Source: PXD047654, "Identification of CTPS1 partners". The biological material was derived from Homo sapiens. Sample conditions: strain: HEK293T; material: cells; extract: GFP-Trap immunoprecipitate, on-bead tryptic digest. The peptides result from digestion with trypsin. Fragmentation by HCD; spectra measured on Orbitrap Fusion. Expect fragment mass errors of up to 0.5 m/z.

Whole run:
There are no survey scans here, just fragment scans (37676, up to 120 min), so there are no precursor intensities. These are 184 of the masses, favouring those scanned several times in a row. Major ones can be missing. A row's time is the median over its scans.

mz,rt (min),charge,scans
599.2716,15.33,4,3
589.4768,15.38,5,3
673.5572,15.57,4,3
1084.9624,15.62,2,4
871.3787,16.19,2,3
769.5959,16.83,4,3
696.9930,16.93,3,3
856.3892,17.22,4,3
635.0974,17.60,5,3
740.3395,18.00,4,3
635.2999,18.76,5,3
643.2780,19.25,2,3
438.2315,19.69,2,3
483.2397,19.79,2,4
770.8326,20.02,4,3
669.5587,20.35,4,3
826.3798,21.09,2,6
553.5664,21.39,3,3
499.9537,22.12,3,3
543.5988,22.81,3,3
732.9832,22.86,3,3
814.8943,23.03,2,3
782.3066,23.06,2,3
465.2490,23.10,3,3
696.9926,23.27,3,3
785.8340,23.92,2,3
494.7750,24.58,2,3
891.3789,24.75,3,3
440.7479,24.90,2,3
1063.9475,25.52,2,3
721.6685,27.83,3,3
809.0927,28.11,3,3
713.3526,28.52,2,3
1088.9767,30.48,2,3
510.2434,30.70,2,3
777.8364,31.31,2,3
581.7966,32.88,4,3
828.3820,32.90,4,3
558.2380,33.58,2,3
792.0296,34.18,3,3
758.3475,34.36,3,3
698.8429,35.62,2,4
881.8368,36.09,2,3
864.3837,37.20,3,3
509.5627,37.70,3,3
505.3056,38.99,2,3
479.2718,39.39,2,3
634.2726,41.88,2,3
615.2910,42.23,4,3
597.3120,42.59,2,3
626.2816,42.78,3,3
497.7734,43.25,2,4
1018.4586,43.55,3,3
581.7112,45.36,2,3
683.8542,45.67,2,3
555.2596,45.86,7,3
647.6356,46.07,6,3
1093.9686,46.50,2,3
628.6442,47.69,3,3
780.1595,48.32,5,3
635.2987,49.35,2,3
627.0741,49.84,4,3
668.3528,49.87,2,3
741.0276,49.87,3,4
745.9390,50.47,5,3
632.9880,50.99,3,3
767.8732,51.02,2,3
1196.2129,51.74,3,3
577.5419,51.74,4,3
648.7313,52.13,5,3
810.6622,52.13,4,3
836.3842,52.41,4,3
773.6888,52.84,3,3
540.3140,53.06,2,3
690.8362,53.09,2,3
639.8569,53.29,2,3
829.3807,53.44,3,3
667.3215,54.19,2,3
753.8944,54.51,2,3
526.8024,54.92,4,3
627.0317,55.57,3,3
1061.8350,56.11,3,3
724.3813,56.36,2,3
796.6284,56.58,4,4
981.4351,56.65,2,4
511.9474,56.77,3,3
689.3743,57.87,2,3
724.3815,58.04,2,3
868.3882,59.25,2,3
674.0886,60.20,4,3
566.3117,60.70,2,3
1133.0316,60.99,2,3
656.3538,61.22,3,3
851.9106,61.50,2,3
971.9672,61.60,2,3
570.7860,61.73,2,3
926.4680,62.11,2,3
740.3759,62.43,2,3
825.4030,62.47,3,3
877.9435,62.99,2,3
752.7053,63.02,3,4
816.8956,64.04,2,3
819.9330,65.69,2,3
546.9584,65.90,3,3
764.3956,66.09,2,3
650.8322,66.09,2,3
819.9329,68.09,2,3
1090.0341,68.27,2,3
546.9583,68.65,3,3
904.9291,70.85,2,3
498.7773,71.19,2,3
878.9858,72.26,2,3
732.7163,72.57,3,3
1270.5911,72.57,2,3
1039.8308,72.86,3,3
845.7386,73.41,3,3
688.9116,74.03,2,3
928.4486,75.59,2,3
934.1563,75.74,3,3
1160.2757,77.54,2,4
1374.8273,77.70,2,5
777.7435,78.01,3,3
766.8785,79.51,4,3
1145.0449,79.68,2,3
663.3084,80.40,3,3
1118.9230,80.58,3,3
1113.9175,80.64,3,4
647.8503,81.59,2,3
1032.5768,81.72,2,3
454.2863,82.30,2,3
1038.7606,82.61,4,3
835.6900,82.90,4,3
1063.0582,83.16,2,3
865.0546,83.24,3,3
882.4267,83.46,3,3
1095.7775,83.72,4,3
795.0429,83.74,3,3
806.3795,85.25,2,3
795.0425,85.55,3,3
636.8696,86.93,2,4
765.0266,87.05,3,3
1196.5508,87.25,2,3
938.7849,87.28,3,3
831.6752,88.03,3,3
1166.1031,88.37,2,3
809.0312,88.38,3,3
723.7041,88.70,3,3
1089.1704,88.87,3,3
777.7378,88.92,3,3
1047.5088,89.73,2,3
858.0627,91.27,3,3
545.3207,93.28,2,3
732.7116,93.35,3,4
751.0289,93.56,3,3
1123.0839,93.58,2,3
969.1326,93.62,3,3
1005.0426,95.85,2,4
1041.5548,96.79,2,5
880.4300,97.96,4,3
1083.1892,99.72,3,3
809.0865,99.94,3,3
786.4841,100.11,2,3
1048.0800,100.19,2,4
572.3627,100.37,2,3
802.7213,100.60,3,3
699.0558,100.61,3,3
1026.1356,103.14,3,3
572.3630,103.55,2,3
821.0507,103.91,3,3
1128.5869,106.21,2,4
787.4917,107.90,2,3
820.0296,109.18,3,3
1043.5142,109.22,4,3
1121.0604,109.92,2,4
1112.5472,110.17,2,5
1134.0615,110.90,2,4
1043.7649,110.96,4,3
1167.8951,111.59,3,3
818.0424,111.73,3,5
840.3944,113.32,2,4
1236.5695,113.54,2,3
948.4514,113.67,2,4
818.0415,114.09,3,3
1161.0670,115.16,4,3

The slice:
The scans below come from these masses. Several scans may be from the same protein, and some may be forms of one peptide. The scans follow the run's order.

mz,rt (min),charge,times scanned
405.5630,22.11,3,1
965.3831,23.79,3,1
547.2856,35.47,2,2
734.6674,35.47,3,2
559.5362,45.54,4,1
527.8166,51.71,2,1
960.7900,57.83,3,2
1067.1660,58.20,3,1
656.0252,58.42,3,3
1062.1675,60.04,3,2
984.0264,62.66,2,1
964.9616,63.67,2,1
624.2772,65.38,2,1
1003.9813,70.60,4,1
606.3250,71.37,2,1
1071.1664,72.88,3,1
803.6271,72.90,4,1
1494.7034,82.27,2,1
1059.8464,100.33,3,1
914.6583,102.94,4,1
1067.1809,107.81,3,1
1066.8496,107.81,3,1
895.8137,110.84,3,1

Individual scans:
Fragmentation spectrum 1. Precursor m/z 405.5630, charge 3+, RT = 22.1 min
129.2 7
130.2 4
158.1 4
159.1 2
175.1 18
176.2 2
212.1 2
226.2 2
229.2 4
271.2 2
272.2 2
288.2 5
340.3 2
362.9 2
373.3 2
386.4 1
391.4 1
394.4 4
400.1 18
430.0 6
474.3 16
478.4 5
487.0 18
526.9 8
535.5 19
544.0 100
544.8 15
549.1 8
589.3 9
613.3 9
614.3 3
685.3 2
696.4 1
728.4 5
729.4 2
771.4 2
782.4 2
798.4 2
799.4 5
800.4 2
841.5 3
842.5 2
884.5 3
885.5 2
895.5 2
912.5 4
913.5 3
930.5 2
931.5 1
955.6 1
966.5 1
Fragment annotation: {"y10++": 544.0, "y4": 487.0, "b6": 613.3, "b7": 728.4, "b9++": 478.4, "a2": 229.2, "b6 isotope": 614.3, "y3": 373.3, "b7 isotope": 729.4}
Assignment: KKSDGPDNIIK
Est. probability: 95%
Runners-up: none found
From: Piezo-type mechanosensitive ion channel component 2 (PIEZO2, Q9H5I5)

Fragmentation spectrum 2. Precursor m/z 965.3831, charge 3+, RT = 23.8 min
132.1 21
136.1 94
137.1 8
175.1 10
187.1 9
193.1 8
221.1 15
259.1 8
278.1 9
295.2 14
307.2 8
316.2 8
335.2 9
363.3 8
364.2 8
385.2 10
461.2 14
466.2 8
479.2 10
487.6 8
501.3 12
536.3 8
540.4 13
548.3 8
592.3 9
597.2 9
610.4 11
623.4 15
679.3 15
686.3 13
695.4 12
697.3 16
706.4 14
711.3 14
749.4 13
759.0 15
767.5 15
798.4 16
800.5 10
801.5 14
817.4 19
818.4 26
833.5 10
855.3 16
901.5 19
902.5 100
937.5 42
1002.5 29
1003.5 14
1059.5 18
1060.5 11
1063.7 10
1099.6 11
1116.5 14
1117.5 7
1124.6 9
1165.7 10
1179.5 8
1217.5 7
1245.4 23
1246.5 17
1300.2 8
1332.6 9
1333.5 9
Fragment annotation: {"imm. Y": 136.1, "b13": 1002.5, "b16": 1245.4, "b14": 1059.5, "b12": 855.3, "b11": 798.4, "b16++": 623.4, "b20++": 767.5, "b10": 711.3, "b15": 1116.5, "b13 isotope": 1003.5, "b7": 540.4, "b18-H2O++": 686.3, "b18++": 695.4, "b14 isotope": 1060.5, "b26++": 1063.7, "b6-H2O": 385.2, "b17 isotope": 1333.5, "b17": 1332.6, "b8": 597.2, "y4-H2O": 335.2, "y7-H2O": 536.3, "b33++": 1300.2, "b4": 259.1, "b5": 316.2, "b15 isotope": 1117.5, "a16": 1217.5}
Assignment: GGSGGSHGGGSGFGGESGGSYGGGEEASGSGGGYGG
Est. probability: 90%
Runners-up: none found
From: Keratin, type I cytoskeletal 9 (KRT9, P35527) (or a close relative), a common contaminant

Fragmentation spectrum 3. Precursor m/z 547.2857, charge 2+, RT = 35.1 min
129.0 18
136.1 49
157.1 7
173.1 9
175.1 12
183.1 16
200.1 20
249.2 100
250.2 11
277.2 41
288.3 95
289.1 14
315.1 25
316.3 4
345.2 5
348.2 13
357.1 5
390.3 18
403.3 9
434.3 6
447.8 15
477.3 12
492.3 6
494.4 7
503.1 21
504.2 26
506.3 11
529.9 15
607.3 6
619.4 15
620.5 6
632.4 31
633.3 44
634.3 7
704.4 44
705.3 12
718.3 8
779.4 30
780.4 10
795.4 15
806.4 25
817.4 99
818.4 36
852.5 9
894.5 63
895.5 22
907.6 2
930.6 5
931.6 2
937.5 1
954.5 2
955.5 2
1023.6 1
Fragment annotation: {"a2": 249.2, "y7": 817.4, "y2": 288.3, "imm. Y": 136.1, "b2": 277.2, "y7 isotope": 818.4, "b7": 806.4, "b3": 348.2, "b4": 477.3, "y1": 175.1, "b6": 705.3, "y1-H2O": 157.1}
Assignment: IYAENNTLR
Est. probability: 90%
Runners-up: YLLASENQR (5%)
Different peptides fit this precursor.
From: Dynein axonemal heavy chain 5 (DNAH5, Q8TE73)

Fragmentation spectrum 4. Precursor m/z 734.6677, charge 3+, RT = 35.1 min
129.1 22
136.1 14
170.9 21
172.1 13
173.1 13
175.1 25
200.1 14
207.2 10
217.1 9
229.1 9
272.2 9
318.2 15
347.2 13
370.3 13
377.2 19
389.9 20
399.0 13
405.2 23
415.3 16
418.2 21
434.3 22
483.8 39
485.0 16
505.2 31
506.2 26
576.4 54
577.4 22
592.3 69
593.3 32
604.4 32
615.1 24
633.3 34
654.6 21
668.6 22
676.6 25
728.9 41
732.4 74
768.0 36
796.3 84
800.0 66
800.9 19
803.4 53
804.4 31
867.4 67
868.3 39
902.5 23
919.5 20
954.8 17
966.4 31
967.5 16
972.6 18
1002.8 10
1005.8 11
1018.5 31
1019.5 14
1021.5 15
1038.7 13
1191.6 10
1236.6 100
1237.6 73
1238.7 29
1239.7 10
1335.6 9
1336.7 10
Fragment annotation: -
Assignment: unknown

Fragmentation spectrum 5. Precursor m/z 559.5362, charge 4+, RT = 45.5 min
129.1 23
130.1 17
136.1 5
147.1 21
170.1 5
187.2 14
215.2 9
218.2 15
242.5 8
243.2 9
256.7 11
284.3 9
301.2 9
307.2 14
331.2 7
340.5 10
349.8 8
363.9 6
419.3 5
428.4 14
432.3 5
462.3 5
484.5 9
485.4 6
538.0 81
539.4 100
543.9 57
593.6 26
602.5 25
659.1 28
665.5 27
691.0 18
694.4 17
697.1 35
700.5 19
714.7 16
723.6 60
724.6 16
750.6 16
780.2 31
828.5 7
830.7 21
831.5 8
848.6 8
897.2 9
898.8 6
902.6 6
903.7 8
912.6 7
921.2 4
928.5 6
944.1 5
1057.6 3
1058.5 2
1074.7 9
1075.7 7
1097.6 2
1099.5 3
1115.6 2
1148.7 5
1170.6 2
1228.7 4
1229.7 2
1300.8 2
Fragment annotation: {"y9++": 538.0, "y12++": 723.6, "y18+++ or b18+++": 697.1, "y13++": 780.2, "y11++ or b6-H2O": 659.1, "y10++": 602.5, "y1-H2O": 129.1, "y1": 147.1, "y14++": 830.7, "y2": 218.2, "y9": 1074.7, "y3": 331.2, "y9 isotope": 1075.7, "b15++": 902.6, "imm. Y": 136.1, "y4": 432.3, "b16-H2O++": 944.1, "y9-NH3": 1057.6}
Assignment: M[Oxidation]GAYHTIELEPNRQFTLAK
Est. probability: 99%
Runners-up: none found
From: Protein pelota homolog (PELO, Q9BRX2)

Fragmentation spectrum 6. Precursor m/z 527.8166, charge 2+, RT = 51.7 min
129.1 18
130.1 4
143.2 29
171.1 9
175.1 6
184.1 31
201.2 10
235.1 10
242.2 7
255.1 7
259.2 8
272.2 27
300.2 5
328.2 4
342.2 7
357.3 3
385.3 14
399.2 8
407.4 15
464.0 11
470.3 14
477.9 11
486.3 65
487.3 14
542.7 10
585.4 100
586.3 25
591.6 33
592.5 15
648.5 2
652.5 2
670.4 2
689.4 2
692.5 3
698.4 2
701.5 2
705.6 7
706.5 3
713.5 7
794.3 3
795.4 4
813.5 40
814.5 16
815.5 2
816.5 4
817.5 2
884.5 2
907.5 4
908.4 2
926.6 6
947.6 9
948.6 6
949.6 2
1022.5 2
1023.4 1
Fragment annotation: {"b6": 585.4, "b5": 486.3, "a3": 272.2, "b6 isotope": 586.3, "y1-H2O": 129.1, "y4": 470.3, "b5 isotope": 487.3, "b3": 300.2, "a7": 670.4}
Assignment: NGKGEVIIPK
Est. probability: 70%
Runners-up: none found
From: N-acetyllactosaminide beta-1,3-N-acetylglucosaminyltransferase 2 (B3GNT2, Q9NY97), if the peptide is right

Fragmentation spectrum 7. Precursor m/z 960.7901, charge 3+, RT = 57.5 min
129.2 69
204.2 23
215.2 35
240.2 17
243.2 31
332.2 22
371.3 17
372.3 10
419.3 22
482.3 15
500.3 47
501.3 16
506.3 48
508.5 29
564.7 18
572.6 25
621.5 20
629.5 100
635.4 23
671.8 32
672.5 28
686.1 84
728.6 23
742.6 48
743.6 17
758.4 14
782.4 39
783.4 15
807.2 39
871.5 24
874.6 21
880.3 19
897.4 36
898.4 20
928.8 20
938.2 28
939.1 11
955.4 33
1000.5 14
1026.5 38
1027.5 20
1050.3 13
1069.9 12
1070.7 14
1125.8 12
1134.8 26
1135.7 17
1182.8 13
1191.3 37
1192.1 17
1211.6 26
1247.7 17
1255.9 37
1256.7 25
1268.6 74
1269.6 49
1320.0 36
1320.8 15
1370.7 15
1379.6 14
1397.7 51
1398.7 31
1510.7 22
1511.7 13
Fragment annotation: {"b10++": 629.5, "b11++": 686.1, "y13": 1268.6, "y1-H2O": 129.2, "y14": 1397.7, "y13 isotope": 1269.6, "y6": 506.3, "b12++": 742.6, "b4": 500.3, "y8": 782.4, "b13++": 807.2, "y10": 1026.5, "y22++": 1191.3, "y23++": 1255.9, "y9": 897.4, "y24++": 1320.0, "a2": 215.2, "b2": 243.2, "y14 isotope": 1398.7, "y18++": 938.2, "y21++": 1134.8, "y12": 1211.6, "b9++": 572.6, "y2": 204.2, "y7": 635.4, "y4": 332.2, "y15": 1510.7, "y5": 419.3, "y9 isotope": 898.4, "y10 isotope": 1027.5, "y24+++ or y9-NH3": 880.3, "b3": 371.3, "b4 isotope": 501.3, "b4-H2O": 482.3, "b11": 1370.7, "y8 isotope": 783.4, "y14-H2O": 1379.6, "b18++": 1050.3, "y15 isotope": 1511.7, "y20++": 1069.9}
Assignment: LEKEIETYHNLLEGGQEDFESSGAGK
Est. probability: 99%
Runners-up: none found
From: Keratin, type I cytoskeletal 9 (KRT9, P35527) (or a close relative), a common contaminant

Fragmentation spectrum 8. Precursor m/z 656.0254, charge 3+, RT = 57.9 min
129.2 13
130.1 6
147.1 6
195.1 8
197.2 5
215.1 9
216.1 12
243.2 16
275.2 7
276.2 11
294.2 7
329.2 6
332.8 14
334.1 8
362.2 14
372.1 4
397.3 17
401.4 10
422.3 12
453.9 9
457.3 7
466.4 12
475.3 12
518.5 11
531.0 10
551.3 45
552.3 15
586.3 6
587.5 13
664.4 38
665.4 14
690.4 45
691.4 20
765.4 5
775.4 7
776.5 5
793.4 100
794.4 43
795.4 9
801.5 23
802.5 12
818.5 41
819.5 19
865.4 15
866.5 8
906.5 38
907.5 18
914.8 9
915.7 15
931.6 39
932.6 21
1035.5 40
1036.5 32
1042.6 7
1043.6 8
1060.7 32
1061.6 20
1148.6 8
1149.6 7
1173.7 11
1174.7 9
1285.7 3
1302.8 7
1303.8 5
Fragment annotation: {"b7": 793.4, "y6": 690.4, "b5": 551.3, "b7 isotope": 794.4, "y7": 818.5, "b9": 1035.5, "y8": 931.6, "b6": 664.4, "b8": 906.5, "y9": 1060.7, "b9 isotope": 1036.5, "y7-NH3": 801.5, "y8 isotope": 932.6, "y9 isotope": 1061.6, "y6 isotope": 691.4, "y7 isotope": 819.5, "b8 isotope": 907.5, "b7++": 397.3, "b5 isotope": 552.3, "b6 isotope": 665.4, "y3": 362.2, "b6++": 332.8, "y10++": 587.5, "y1-H2O": 129.2, "b4": 422.3, "y8++": 466.4, "y7-NH3 isotope": 802.5, "y4": 475.3, "y10": 1173.7, "b9++": 518.5, "b5++ or b3-H2O": 276.2, "y9++": 531.0, "y10 isotope": 1174.7, "b8++": 453.9, "y9-NH3": 1043.6, "b2": 195.1, "b10": 1148.6, "y2": 275.2, "y11": 1302.8, "y9-H2O": 1042.6, "b7-H2O": 775.4, "b3": 294.2, "b10 isotope": 1149.6, "y1": 147.1, "y5-NH3": 586.3, "a7": 765.4, "y11 isotope": 1303.8, "y11-NH3": 1285.7}
Assignment: HGVQELEIELQSQLSKK
Est. probability: 99%
Runners-up: none found
From: Keratin, type I cytoskeletal 9 (KRT9, P35527) (or a close relative), a common contaminant

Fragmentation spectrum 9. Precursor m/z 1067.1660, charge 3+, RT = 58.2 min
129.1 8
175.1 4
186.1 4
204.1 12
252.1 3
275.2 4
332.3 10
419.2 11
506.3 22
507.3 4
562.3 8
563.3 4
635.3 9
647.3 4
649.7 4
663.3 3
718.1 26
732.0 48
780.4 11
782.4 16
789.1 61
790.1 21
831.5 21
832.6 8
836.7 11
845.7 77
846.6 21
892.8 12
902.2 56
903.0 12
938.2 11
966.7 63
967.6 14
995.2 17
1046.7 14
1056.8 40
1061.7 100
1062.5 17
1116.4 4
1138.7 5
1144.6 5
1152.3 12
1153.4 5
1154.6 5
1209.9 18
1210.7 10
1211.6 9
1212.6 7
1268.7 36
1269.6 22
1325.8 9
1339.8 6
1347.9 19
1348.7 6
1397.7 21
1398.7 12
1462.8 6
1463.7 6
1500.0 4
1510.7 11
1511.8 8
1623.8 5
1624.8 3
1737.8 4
Relative to scan 7, this peptide measures about 319.13 Da heavier. Shared peaks include that scan's y6, y7, y8, y12, y13, y14, y15 and y18++. Moved by the same mass, divided by the ion's charge: that scan's b2 to 562.3 (b4 here), b9++ to 732.0 (b11++ here), b10++ to 789.1 (b12++ here), b11++ to 845.7 (b13++ here), b12++ to 902.2 (b14++ here).
Fragment annotation: {"b13++": 845.7, "b15++": 966.7, "b12++": 789.1, "b14++": 902.2, "b11++": 732.0, "y13": 1268.7, "y6": 506.3, "y13 isotope": 1269.6, "y14": 1397.7, "b22++": 1347.9, "b20++": 1209.9, "b16++": 995.2, "y8": 782.4, "y14 isotope": 1398.7, "b19++": 1152.3, "y2": 204.1, "y5": 419.2, "y18++": 938.2, "y15": 1510.7, "y4": 332.3, "y12": 1211.6, "b10": 1325.8, "y7": 635.3, "b4": 562.3, "y15 isotope": 1511.8, "y1-H2O": 129.1, "y12 isotope": 1212.6, "b11": 1462.8, "b11 isotope": 1463.7, "b9-H2O": 1144.6, "y16": 1623.8, "y3": 275.2, "y6 isotope": 507.3, "y17": 1737.8, "b10++": 663.3, "y16 isotope": 1624.8}
Assignment: M[Dioxidation]RLEKEIETYHNLLEGGQEDFESSGAGK
Est. probability: 85%
Runners-up: none found
From: Keratin, type I cytoskeletal 9 (KRT9, P35527) (or a close relative), a common contaminant

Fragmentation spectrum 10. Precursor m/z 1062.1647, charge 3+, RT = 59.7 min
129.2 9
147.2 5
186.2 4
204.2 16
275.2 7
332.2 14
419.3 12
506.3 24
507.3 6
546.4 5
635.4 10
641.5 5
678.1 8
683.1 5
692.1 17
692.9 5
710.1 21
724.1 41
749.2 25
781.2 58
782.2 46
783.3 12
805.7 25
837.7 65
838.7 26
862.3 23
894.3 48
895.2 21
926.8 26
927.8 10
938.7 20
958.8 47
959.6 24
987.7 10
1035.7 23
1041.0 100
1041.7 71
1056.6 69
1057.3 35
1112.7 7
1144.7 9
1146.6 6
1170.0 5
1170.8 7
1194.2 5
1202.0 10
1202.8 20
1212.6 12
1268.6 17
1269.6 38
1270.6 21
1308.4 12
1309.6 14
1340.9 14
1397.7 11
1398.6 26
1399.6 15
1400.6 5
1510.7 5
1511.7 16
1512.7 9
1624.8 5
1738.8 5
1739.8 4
Relative to scan 9, this peptide measures about 15.00 Da lighter. Recurring here: scan 9's y2, y3, y4, y5, y6 and y7. Shifted by that mass, divided by the ion's charge: that scan's b11++ to 724.1, b12++ to 781.2, b14++ to 894.3, b15++ to 958.8, b19++ to 1144.7.
Fragment annotation: {"parent-H2O+++": 1056.6, "b13++ or y23+++": 837.7, "b12++": 781.2, "b14++": 894.3, "b15++": 958.8, "b11++": 724.1, "y13": 1269.6, "y14": 1398.6, "y6": 506.3, "y13 isotope": 1270.6, "y18++": 938.7, "y2": 204.2, "y15": 1511.7, "y14 isotope": 1399.6, "b10": 1309.6, "y4": 332.2, "y5": 419.3, "y12": 1212.6, "b20++": 1202.0, "y7": 635.4, "b19++": 1144.7, "y15 isotope": 1512.7, "y1-H2O": 129.2, "y3": 275.2, "b9": 1146.6, "y6 isotope": 507.3, "y1": 147.2, "b4": 546.4, "y16": 1624.8, "y17": 1738.8, "y17 isotope": 1739.8, "y2-H2O": 186.2}
Assignment: M[Oxidation]RLEKEIETYHNLLEGGQ[Deamidated]EDFESSGAGK
Est. probability: 70%
Runners-up: M[Oxidation]RLEKEIETYHN[Deamidated]LLEGGQEDFESSGAGK (20%)
Positional isomers that this scan does not fully resolve.
From: Keratin, type I cytoskeletal 9 (KRT9, P35527) (or a close relative), a common contaminant

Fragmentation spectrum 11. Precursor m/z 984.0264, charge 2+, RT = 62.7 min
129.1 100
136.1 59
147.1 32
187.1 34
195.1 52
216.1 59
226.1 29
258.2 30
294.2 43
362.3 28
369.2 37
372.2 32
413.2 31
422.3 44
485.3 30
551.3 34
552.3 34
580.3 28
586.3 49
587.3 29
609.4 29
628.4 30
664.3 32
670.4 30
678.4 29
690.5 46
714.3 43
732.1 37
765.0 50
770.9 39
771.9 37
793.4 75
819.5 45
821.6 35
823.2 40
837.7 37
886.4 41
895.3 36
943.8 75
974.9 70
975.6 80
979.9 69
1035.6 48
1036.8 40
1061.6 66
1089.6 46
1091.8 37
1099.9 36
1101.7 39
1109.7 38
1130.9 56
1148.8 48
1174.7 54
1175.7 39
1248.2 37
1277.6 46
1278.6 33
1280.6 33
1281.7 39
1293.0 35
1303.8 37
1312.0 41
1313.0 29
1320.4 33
Relative to scan 8, the neutral mass is about 0.98 Da heavier. The peaks in common include that scan's b4, b5, b6, b7, b9, y1, y3 and y6.
Fragment annotation: {"y1-H2O": 129.1, "b7": 793.4, "parent-H2O++": 974.9, "y9": 1061.6, "y10": 1174.7, "b2": 195.1, "b9": 1035.6, "y6": 690.5, "b11": 1277.6, "y7": 819.5, "b4": 422.3, "b3": 294.2, "y10 isotope": 1175.7, "y11": 1303.8, "y14++": 837.7, "b5": 551.3, "b11 isotope": 1278.6, "y1": 147.1, "b6": 664.3, "y2-NH3": 258.2, "y3": 362.3}
Assignment: HGVQELEIELQ[Deamidated]SQLSKK
Est. probability: 95%
Runners-up: none found
From: Keratin, type I cytoskeletal 9 (KRT9, P35527) (or a close relative), a common contaminant

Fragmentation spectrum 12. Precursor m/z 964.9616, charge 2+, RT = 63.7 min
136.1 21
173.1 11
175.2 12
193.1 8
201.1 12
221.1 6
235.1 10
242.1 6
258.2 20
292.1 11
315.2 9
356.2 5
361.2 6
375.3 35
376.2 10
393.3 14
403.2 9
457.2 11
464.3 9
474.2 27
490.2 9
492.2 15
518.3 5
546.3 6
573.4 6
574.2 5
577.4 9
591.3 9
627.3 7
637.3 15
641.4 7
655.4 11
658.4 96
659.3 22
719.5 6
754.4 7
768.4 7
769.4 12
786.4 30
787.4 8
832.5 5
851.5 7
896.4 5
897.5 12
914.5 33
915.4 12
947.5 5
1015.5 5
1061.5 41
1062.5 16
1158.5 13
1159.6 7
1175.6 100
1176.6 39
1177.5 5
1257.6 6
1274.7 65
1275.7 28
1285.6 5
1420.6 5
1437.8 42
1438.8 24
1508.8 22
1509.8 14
Fragment annotation: {"y10": 1175.6, "y6": 658.4, "y11": 1274.7, "y12": 1437.8, "y9": 1061.5, "y10 isotope": 1176.6, "y3": 375.3, "y8": 914.5, "y7": 786.4, "y11 isotope": 1275.7, "b5-H2O": 474.2, "y12 isotope": 1438.8, "y13": 1508.8, "y6 isotope": 659.3, "imm. Y": 136.1, "b3": 258.2, "y9 isotope": 1062.5, "b6-H2O": 637.3, "b5": 492.2, "a4": 393.3, "y13 isotope": 1509.8, "y10-NH3": 1158.5, "b2": 201.1, "y7-NH3": 769.4, "y8 isotope": 915.4, "y8-NH3": 897.5, "y1": 175.2, "a2": 173.1, "b6": 655.4, "y3 isotope": 376.2, "a5": 464.3, "y4": 490.2, "b4-H2O": 403.2, "y7 isotope": 787.4, "y7-H2O": 768.4, "y6-NH3": 641.4, "a6": 627.3, "b7": 754.4, "y10-NH3 isotope": 1159.6, "b8-NH3": 851.5, "y11-NH3": 1257.6, "y12++": 719.5, "b9": 1015.5, "y12-NH3": 1420.6, "y8-H2O": 896.4}
Assignment: SLGYAYVNFQQPADAER
Est. probability: 99%
Runners-up: none found
From: Polyadenylate-binding protein 1 (PABPC1, P11940) (or a close relative)

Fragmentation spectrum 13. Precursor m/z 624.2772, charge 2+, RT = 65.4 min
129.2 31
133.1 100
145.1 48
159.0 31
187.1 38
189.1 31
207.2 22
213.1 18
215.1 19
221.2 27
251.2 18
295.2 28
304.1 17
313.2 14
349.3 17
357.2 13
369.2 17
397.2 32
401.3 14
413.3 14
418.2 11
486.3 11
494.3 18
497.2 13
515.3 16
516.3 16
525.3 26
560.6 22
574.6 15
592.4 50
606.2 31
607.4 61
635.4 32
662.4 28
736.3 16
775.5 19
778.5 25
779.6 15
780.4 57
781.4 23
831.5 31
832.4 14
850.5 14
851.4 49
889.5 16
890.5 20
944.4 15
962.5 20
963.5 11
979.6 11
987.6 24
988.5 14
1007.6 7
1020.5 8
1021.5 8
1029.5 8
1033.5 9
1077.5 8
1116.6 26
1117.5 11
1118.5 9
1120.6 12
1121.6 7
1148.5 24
Fragment annotation: -
Assignment: none found

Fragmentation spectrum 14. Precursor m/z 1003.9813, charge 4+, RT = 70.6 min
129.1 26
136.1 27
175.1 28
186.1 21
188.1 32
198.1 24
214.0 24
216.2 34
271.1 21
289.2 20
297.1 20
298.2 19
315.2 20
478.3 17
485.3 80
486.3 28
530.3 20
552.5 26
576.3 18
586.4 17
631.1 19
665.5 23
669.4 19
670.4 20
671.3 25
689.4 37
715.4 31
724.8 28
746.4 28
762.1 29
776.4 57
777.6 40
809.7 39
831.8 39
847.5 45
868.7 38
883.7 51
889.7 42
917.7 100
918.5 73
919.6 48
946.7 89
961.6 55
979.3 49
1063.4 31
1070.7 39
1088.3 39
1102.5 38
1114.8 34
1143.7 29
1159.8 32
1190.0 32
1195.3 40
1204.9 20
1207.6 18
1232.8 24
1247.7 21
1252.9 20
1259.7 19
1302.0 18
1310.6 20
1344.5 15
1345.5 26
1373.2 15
Fragment annotation: -
Assignment: unassigned

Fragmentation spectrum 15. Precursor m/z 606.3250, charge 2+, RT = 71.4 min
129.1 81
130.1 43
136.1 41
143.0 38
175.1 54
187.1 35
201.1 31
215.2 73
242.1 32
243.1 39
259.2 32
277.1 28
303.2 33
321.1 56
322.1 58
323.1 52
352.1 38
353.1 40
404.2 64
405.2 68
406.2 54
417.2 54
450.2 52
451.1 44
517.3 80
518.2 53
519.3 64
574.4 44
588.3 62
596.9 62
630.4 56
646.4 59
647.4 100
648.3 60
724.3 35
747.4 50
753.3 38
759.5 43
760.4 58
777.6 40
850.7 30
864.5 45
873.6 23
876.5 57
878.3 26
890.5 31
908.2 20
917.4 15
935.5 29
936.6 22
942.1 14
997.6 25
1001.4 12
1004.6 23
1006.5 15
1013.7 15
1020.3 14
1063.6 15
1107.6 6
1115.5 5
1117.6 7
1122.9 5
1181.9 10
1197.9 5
Fragment annotation: {"b3": 405.2, "y6++": 404.2, "b5": 646.4, "y2": 322.1, "y1": 175.1, "imm. Y": 136.1, "b2": 242.1, "b7": 890.5}
Assignment: KIYLQDEFR
Est. probability: 99%
Runners-up: none found
From: Pyridine nucleotide-disulfide oxidoreductase domain-containing protein 1 (PYROXD1, Q8WU10)

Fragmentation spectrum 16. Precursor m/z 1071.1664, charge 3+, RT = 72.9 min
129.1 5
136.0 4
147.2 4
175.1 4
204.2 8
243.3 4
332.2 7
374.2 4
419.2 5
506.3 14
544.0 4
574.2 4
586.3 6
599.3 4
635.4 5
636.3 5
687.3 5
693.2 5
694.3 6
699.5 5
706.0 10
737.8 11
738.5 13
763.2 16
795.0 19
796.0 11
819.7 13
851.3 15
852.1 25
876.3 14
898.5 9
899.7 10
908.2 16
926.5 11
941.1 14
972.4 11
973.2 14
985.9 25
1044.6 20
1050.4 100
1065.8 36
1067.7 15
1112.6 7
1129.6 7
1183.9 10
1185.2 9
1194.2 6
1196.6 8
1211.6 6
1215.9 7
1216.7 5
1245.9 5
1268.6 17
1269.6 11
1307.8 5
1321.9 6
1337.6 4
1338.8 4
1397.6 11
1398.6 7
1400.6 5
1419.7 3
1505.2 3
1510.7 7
Fragment annotation: {"b12++": 795.0, "y13": 1268.6, "b14++": 908.2, "y6": 506.3, "y14": 1397.6, "b15++": 972.4, "b11++": 737.8, "b7-H2O": 898.5, "y2": 204.2, "y4": 332.2, "y14 isotope": 1398.6, "b20++": 1215.9, "y15": 1510.7, "y12": 1211.6, "y7": 635.4, "y14++": 699.5, "y5": 419.2, "imm. Y": 136.0, "y1": 147.2, "b10": 1337.6}
Assignment: M[Oxidation]RLEKEIET[Formyl]YHNLLEGGQEDFESSGAGK
Est. probability: 45%
Runners-up: M[Oxidation]RLEK[Formyl]EIETYHNLLEGGQEDFESSGAGK (30%)
Positional isomers that this scan does not fully resolve.
From: Keratin, type I cytoskeletal 9 (KRT9, P35527) (or a close relative), a common contaminant, if the peptide is right

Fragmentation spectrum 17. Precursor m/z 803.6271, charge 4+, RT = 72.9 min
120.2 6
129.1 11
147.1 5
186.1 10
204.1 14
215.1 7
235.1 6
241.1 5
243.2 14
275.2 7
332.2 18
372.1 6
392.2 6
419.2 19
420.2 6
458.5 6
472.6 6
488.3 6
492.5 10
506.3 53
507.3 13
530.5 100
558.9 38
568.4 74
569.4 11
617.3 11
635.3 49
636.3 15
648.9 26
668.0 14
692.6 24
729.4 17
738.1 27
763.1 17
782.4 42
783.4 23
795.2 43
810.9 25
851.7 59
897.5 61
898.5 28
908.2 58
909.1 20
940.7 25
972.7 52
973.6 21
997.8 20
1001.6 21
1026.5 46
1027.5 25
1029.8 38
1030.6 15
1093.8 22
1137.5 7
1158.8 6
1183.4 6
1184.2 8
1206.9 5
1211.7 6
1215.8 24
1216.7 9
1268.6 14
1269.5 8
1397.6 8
Fragment annotation: {"y9": 897.5, "b13++": 851.7, "b14++": 908.2, "y6": 506.3, "b15++": 972.7, "y7": 635.3, "y10": 1026.5, "b12++": 795.2, "y8": 782.4, "b17++": 1029.8, "y9 isotope": 898.5, "b11++": 738.1, "b15+++": 648.9, "b20+++": 810.9, "y10 isotope": 1027.5, "b20++": 1215.8, "y8 isotope": 783.4, "b18++": 1093.8, "y5": 419.2, "y4": 332.2, "y7 isotope": 636.3, "y2": 204.1, "b16+++": 668.0, "y13": 1268.6, "y6 isotope": 507.3, "y7-H2O": 617.3, "y1-H2O": 129.1, "y2-H2O": 186.1, "y14": 1397.6, "y13 isotope": 1269.5, "y3": 275.2, "y11-NH3": 1137.5, "y6-H2O": 488.3, "y12": 1211.7, "y5 isotope": 420.2, "imm. F": 120.2, "y1": 147.1}
Assignment: M[Oxidation]RLEK[Formyl]EIETYHNLLEGGQEDFESSGAGK
Est. probability: 45%
Runners-up: M[Oxidation]RLEKEIET[Formyl]YHNLLEGGQEDFESSGAGK (40%)
Positional isomers that this scan does not fully resolve.
From: Keratin, type I cytoskeletal 9 (KRT9, P35527) (or a close relative), a common contaminant

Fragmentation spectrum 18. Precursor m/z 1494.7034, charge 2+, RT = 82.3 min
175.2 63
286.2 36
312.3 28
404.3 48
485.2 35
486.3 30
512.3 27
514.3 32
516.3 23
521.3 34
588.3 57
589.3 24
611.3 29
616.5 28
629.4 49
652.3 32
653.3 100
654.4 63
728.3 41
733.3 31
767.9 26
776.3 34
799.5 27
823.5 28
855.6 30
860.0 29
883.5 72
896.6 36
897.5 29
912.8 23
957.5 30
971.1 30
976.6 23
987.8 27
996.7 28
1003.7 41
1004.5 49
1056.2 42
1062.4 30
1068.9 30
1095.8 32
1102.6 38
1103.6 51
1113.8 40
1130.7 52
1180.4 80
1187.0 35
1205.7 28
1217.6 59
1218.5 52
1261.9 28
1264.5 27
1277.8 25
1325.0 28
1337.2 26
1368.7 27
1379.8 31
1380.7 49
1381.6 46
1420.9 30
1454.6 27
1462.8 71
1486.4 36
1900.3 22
Fragment annotation: {"y19++": 1180.4, "y1": 175.2, "y10": 1217.6, "y4": 588.3, "y18++": 1130.7, "y10 isotope": 1218.5, "b6": 629.4, "y11": 1380.7, "y11 isotope": 1381.6, "b9": 1003.7, "b7": 728.3, "b10": 1102.6, "b3": 286.2, "b5": 514.3, "b6-H2O": 611.3, "y2": 312.3, "y4 isotope": 589.3}
Assignment: GLDVEDVKFVINYDYPNSSEDYIHR picked at isotope +1
Est. probability: 55%
Runners-up: GLDVEDVKFVIN[Deamidated]YDYPNSSEDYIHR (15%); GLDVEDVKFVINYDYPN[Deamidated]SSEDYIHR (10%)
From: Probable ATP-dependent RNA helicase DDX5 (DDX5, P17844), if the peptide is right

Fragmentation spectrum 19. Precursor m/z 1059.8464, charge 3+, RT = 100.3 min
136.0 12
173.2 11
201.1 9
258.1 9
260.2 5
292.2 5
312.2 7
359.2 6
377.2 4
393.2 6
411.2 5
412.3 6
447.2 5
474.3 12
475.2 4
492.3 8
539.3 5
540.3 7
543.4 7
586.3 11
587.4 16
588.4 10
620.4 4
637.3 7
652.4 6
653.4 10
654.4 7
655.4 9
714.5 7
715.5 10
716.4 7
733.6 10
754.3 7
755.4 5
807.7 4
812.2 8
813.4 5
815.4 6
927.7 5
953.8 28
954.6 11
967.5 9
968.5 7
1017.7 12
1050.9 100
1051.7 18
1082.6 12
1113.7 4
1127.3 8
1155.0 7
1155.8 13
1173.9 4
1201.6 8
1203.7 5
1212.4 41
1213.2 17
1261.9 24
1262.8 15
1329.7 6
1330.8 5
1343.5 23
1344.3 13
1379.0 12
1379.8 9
Fragment annotation: {"y21++": 1212.4, "y17++": 953.8, "y23++ or b24-H2O++": 1343.5, "y20++": 1155.8, "y18++": 1017.7, "y4": 474.3, "imm. Y": 136.0, "y9": 1082.6, "y24++": 1379.0, "a2": 173.2, "b2": 201.1, "b3": 258.1, "b6": 655.4, "y8": 967.5, "b5": 492.3, "y14++": 812.2, "b7": 754.3, "b6-H2O": 637.3, "a4": 393.2, "y3": 359.2, "y2": 260.2, "y21-H2O++": 1203.7, "y4 isotope": 475.2}
Assignment: SLGYAYVNFQ[Deamidated]QPADAERALDTMNFDVIK
Est. probability: 25%
Runners-up: SLGYAYVN[Deamidated]FQQPADAERALDTMNFDVIK (20%); SLGYAYVNFQQ[Deamidated]PADAERALDTMNFDVIK (15%); SLGYAYVNFQQPADAERALDTMN[Deamidated]FDVIK (10%)
Positional isomers that this scan does not fully resolve.
From: Polyadenylate-binding protein 1 (PABPC1, P11940) (or a close relative), if the peptide is right

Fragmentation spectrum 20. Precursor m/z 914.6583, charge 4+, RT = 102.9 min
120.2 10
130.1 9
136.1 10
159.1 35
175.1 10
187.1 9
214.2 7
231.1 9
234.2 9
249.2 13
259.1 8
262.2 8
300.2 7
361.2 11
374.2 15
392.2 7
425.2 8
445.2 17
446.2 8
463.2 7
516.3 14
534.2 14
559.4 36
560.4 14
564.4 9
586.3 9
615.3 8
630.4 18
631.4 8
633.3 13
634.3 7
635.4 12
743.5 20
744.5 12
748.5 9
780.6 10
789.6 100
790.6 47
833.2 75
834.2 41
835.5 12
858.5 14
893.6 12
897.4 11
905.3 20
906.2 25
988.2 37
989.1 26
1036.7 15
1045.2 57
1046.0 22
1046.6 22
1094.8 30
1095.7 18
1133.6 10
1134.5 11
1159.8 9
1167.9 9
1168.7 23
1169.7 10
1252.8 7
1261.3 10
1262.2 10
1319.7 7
Fragment annotation: {"y4": 559.4, "imm. W": 159.1, "y18++": 1046.0, "y6": 743.5, "y5": 630.4, "b4-H2O or y3-NH3": 445.2, "b3-H2O": 374.2, "b5": 534.2, "b5-H2O": 516.3, "y4 isotope": 560.4, "y7": 858.5, "b6": 633.3, "a2": 249.2, "y6 isotope": 744.5, "y2": 361.2, "b11": 1133.6, "imm. F": 120.2, "y21++": 1262.2, "y1": 175.1, "imm. Y": 136.1, "b21++": 1167.9, "b2-H2O": 259.1, "y5 isotope": 631.4, "b6-H2O": 615.3, "b3": 392.2, "b4": 463.2, "b12": 1319.7, "b6 isotope": 634.3}
Assignment: EFDAAVNSGELWFVNFYSPGCSHCHDLAPTWR
Est. probability: 99%
Runners-up: none found
From: DnaJ homolog subfamily C member 10 (DNAJC10, Q8IXB1)

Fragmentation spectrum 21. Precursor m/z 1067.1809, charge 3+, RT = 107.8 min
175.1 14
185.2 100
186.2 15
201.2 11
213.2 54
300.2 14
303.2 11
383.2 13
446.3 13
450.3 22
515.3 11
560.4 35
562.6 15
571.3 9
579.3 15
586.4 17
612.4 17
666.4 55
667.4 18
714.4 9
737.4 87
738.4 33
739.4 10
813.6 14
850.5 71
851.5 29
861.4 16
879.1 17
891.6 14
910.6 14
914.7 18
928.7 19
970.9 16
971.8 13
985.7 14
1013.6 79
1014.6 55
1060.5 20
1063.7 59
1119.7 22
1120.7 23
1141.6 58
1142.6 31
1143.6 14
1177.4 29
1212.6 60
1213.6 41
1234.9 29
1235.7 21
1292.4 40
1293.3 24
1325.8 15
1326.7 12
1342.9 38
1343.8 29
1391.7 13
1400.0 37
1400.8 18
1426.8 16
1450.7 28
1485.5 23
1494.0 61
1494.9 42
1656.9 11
Fragment annotation: {"a2": 185.2, "y6": 737.4, "y8": 1013.6, "y7": 850.5, "y27++": 1494.0, "y10": 1212.6, "y19++": 1063.7, "y9": 1141.6, "y5": 666.4, "y8 isotope": 1014.6, "b2": 213.2, "y10 isotope": 1213.6, "y23++": 1292.4, "y24++": 1342.9, "y25++": 1400.0, "y6 isotope": 738.4, "y9 isotope": 1142.6, "y7 isotope": 851.5, "y26++": 1450.7, "y3": 450.3, "y5 isotope": 667.4, "y16++": 970.9, "y12": 1426.8, "y11": 1325.8, "y4": 579.3, "b19-H2O++": 985.7, "b3": 300.2, "y1": 175.1, "b4-H2O": 383.2, "y11 isotope": 1326.7, "b4++": 201.2, "y14": 1656.9, "b5": 515.3, "y2": 303.2, "y9++": 571.3, "b7-NH3": 714.4}
Assignment: VLSTNTDDN[Deamidated]IGGAHFTETLAQYLASEFQR
Est. probability: 65%
Runners-up: VLSTNTDDNIGGAHFTETLAQYLASEFQR picked at isotope +1 (10%); VLSTN[Deamidated]TDDNIGGAHFTETLAQYLASEFQR (5%)
From: Heat shock 70 kDa protein 14 (HSPA14, Q0VDF9)

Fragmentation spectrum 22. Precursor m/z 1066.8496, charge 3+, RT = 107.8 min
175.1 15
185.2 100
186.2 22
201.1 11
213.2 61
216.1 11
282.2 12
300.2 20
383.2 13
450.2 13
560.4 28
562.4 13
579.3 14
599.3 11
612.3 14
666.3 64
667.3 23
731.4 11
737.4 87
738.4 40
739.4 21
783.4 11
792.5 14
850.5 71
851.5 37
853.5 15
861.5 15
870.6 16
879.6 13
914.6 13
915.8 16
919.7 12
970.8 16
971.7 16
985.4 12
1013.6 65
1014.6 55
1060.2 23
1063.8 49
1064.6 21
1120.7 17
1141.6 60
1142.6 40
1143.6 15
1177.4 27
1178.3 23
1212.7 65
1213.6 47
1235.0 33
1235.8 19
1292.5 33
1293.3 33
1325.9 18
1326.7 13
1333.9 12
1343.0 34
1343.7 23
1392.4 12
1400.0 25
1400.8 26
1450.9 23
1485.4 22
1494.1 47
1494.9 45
Fragment annotation: {"a2": 185.2, "y6": 737.4, "y7": 850.5, "y8": 1013.6, "y10": 1212.7, "y5": 666.3, "b2": 213.2, "y9": 1141.6, "y19++": 1063.8, "y27++": 1494.1, "y10 isotope": 1213.6, "y9 isotope": 1142.6, "y6 isotope": 738.4, "y7 isotope": 851.5, "y24++": 1343.0, "y22++": 1235.0, "y23++": 1292.5, "y21++": 1177.4, "y25++": 1400.0, "y5 isotope": 667.3, "b3": 300.2, "y11": 1325.9, "y16++": 970.8, "y1": 175.1, "y4": 579.3, "y3": 450.2, "y11 isotope": 1326.7, "b4-H2O": 383.2, "b3-H2O": 282.2, "b6-NH3": 599.3, "b7": 731.4}
Assignment: VLSTNTDDNIGGAHFTETLAQYLASEFQR
Est. probability: 99%
Runners-up: none found
From: Heat shock 70 kDa protein 14 (HSPA14, Q0VDF9)

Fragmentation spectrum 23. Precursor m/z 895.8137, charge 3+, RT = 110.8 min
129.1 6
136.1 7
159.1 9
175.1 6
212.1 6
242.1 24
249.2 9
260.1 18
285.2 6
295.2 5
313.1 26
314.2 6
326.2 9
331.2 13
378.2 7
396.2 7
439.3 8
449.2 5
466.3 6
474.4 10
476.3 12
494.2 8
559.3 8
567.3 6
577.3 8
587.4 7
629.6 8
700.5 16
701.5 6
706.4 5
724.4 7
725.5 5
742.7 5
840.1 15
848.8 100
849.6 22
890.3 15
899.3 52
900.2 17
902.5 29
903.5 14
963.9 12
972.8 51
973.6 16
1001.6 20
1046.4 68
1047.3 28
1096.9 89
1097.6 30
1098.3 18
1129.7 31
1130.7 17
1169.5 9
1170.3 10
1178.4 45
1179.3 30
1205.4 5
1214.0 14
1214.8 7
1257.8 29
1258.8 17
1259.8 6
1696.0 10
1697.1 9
Fragment annotation: {"y15++": 848.8, "y19++": 1096.9, "y18++": 1046.4, "y16++": 899.3, "y17++": 972.8, "y20++": 1178.4, "y10": 1129.7, "b20-H2O++": 1097.6, "y8": 902.5, "y11": 1257.8, "b4-H2O": 313.1, "b3-H2O": 242.1, "y9": 1001.6, "b3": 260.1, "y11 isotope": 1258.8, "y10 isotope": 1130.7, "y6": 700.5, "y8 isotope": 903.5, "y21++": 1214.0, "b4": 331.2, "b5-H2O": 476.3, "y4": 474.4, "y15": 1696.0, "y15 isotope": 1697.1, "b2": 159.1, "y11++": 629.6, "b5": 494.2, "b6-H2O": 577.3, "imm. Y": 136.1, "y5": 587.4, "b7-H2O": 724.4, "y6 isotope": 701.5, "a6": 567.3, "y1": 175.1, "a5": 466.3}
Assignment: TGTAYTFFTPNNIKQVSDLISVLR
Est. probability: 99%
Runners-up: none found
From: Probable ATP-dependent RNA helicase DDX5 (DDX5, P17844)

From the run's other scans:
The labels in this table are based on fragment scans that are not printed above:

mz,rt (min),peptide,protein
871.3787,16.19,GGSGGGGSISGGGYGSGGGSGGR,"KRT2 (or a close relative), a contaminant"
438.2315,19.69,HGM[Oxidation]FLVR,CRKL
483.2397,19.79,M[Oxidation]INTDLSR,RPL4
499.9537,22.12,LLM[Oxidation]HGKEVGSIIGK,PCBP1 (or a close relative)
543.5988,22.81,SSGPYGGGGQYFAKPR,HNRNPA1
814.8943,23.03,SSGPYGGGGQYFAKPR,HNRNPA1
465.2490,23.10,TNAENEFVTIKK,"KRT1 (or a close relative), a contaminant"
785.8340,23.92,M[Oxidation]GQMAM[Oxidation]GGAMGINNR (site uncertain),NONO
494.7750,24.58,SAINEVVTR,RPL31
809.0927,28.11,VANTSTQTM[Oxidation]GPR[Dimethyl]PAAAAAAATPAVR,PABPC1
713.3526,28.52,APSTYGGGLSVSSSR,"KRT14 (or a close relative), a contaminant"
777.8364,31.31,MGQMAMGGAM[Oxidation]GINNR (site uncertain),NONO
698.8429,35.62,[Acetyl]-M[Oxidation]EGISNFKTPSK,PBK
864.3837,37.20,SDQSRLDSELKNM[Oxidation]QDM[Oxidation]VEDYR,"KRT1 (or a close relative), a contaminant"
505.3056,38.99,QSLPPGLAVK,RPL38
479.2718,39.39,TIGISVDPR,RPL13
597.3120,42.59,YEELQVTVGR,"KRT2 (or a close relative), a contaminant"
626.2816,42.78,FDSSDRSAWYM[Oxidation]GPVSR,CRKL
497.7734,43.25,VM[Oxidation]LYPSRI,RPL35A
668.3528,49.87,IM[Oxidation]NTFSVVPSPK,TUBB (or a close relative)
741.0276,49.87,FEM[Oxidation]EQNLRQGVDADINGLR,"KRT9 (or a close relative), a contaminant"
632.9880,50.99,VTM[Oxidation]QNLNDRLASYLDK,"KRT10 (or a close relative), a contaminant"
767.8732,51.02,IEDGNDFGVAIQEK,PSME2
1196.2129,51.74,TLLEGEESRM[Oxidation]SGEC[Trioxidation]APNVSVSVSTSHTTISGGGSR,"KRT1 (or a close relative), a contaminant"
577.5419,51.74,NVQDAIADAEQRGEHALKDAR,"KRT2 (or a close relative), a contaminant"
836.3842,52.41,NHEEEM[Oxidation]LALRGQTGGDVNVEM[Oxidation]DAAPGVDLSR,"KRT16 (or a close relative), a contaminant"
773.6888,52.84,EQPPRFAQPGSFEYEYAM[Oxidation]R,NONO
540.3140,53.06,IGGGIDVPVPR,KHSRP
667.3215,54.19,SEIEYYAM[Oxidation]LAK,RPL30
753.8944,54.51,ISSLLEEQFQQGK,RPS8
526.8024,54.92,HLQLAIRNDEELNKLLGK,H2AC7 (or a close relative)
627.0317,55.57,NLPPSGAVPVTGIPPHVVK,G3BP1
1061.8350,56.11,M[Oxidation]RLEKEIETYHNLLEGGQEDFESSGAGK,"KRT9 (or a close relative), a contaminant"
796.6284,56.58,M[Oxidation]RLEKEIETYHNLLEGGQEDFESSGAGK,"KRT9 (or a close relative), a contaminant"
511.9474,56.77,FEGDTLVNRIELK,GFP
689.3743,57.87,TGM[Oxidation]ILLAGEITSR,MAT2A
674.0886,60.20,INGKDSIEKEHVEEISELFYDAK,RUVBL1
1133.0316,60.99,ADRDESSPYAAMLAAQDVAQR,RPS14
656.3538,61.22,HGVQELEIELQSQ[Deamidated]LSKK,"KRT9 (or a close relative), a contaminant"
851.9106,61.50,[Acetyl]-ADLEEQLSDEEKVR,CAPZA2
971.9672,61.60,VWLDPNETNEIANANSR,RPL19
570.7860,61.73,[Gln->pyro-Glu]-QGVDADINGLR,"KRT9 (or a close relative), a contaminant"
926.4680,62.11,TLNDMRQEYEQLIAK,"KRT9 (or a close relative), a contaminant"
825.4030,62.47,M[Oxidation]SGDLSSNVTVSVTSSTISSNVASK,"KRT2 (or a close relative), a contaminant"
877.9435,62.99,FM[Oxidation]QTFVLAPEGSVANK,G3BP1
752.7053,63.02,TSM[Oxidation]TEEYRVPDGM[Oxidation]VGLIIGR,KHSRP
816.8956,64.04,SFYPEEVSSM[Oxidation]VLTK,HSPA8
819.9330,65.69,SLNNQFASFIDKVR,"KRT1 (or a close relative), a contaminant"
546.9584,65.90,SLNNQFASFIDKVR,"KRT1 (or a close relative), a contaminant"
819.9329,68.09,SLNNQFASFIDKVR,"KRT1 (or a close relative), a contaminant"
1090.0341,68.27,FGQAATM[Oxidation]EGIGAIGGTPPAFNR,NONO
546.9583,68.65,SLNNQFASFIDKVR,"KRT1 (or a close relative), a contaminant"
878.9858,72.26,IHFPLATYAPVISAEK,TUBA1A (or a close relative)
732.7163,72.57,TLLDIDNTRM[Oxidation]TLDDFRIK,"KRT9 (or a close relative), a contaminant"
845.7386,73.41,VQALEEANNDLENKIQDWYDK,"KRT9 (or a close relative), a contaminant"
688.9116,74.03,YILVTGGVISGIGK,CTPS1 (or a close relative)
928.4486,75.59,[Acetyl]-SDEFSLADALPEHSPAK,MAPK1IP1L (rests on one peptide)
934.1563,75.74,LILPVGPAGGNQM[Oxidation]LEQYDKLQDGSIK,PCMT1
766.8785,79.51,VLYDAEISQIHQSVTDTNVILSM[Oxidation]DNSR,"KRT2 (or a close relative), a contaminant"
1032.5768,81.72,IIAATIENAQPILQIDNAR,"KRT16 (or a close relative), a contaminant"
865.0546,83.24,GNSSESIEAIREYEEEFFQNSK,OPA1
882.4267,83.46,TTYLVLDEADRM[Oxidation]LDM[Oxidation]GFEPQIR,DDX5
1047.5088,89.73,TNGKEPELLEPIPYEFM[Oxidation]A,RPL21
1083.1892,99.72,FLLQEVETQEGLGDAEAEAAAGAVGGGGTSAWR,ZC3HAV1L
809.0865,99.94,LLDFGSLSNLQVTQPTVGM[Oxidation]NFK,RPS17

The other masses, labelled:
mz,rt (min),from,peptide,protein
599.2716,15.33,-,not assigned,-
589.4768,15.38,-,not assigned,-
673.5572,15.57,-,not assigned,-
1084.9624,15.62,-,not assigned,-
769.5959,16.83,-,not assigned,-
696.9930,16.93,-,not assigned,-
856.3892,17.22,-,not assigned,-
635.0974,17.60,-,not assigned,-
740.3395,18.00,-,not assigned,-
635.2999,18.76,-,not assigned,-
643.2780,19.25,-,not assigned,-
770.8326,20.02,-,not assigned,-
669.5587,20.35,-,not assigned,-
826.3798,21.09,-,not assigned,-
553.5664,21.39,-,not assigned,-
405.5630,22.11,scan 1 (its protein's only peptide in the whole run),KKSDGPDNIIK,PIEZO2 (rests on one peptide)
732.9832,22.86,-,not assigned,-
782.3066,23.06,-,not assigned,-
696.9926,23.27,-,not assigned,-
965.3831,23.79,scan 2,GGSGGSHGGGSGFGGESGGSYGGGEEASGSGGGYGG,"KRT9 (or a close relative), a contaminant"
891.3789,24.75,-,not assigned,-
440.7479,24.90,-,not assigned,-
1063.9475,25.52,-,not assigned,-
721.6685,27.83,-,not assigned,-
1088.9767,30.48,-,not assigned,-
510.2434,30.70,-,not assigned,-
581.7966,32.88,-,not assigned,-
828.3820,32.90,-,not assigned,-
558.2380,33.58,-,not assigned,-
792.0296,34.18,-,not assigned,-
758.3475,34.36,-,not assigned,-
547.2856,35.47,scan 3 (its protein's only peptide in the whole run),IYAENNTLR,DNAH5 (rests on one peptide)
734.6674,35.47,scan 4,not assigned,-
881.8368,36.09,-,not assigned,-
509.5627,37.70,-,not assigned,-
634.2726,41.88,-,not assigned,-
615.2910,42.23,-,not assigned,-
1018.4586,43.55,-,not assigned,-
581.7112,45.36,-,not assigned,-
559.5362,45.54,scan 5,M[Oxidation]GAYHTIELEPNRQFTLAK,PELO
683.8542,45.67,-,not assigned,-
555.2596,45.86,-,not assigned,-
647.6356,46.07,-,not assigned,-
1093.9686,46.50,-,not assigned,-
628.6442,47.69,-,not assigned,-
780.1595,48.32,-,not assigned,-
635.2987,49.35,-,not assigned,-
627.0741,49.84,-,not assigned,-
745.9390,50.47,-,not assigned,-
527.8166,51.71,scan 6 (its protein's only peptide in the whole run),NGKGEVIIPK (uncertain),"B3GNT2, if the peptide is right (rests on one peptide)"
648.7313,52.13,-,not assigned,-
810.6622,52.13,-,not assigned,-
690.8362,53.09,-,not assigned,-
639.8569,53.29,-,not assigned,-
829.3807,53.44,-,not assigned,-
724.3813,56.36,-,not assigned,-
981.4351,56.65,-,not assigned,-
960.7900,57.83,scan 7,LEKEIETYHNLLEGGQEDFESSGAGK,"KRT9 (or a close relative), a contaminant"
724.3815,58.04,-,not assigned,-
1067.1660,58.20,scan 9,M[Dioxidation]RLEKEIETYHNLLEGGQEDFESSGAGK,"KRT9 (or a close relative), a contaminant"
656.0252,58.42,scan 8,HGVQELEIELQSQLSKK,"KRT9 (or a close relative), a contaminant"
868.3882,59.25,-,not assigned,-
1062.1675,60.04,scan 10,M[Oxidation]RLEKEIETYHNLLEGGQ[Deamidated]EDFESSGAGK (site uncertain),"KRT9 (or a close relative), a contaminant"
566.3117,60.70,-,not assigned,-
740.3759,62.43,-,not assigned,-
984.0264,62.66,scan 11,HGVQELEIELQ[Deamidated]SQLSKK,"KRT9 (or a close relative), a contaminant"
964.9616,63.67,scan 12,SLGYAYVNFQQPADAER,PABPC1 (or a close relative)
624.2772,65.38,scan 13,not assigned,-
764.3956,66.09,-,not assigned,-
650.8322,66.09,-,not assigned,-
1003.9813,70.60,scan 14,not assigned,-
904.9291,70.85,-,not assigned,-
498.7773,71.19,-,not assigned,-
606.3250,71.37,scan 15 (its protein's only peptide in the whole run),KIYLQDEFR,PYROXD1 (rests on one peptide)
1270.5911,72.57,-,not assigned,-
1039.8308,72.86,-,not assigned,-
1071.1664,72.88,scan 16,M[Oxidation]RLEKEIET[Formyl]YHNLLEGGQEDFESSGAGK (only a guess),"KRT9 (or a close relative), a contaminant, if the peptide is right"
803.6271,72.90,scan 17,M[Oxidation]RLEK[Formyl]EIETYHNLLEGGQEDFESSGAGK (site uncertain),"KRT9 (or a close relative), a contaminant"
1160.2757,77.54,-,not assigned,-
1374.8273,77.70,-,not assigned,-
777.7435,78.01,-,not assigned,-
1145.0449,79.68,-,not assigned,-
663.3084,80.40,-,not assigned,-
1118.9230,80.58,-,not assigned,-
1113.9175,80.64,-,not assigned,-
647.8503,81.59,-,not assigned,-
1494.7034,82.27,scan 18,GLDVEDVKFVINYDYPNSSEDYIHR picked at isotope +1 (uncertain),"DDX5, if the peptide is right"
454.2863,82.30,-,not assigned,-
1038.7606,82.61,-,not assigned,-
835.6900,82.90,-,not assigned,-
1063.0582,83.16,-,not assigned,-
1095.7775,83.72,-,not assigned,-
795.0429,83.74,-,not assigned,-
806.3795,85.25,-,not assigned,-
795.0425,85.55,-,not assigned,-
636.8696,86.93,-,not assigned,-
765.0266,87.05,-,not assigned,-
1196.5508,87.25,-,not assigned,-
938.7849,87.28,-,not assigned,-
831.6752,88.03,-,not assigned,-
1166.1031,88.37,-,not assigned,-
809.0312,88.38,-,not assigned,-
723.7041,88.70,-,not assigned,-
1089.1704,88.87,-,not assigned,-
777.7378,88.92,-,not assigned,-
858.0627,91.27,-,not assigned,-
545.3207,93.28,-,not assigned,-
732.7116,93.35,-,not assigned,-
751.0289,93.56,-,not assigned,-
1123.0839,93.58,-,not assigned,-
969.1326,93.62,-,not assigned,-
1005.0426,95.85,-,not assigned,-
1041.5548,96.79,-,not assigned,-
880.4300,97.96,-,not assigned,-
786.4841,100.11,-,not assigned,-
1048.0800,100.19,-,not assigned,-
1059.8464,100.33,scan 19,SLGYAYVNFQ[Deamidated]QPADAERALDTMNFDVIK (only a guess),"PABPC1 (or a close relative), if the peptide is right"
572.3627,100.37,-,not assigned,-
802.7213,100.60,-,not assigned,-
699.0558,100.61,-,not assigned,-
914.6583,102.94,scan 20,EFDAAVNSGELWFVNFYSPGCSHCHDLAPTWR,DNAJC10
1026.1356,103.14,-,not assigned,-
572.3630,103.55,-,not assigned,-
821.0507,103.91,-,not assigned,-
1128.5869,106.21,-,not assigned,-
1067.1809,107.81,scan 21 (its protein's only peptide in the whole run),VLSTNTDDN[Deamidated]IGGAHFTETLAQYLASEFQR (modification uncertain),HSPA14 (rests on one peptide)
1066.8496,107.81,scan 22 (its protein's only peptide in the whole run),VLSTNTDDNIGGAHFTETLAQYLASEFQR,HSPA14 (rests on one peptide)
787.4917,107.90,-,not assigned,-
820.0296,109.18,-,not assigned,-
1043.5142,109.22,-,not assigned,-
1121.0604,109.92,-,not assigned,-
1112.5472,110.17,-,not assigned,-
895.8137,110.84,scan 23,TGTAYTFFTPNNIKQVSDLISVLR,DDX5
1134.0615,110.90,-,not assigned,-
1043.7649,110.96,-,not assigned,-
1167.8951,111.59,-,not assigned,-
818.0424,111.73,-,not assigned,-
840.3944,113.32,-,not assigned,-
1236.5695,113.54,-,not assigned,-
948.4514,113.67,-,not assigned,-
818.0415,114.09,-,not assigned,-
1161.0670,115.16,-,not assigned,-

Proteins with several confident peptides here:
- Scans 2, 7, 8, 9, 10, 11 and 17: 4 peptides of Keratin, type I cytoskeletal 9 (KRT9, P35527), a common contaminant. These scans cover residues 375-391, 445-472 and 580-615 of its 623 residues. Scan 16 may belong here too.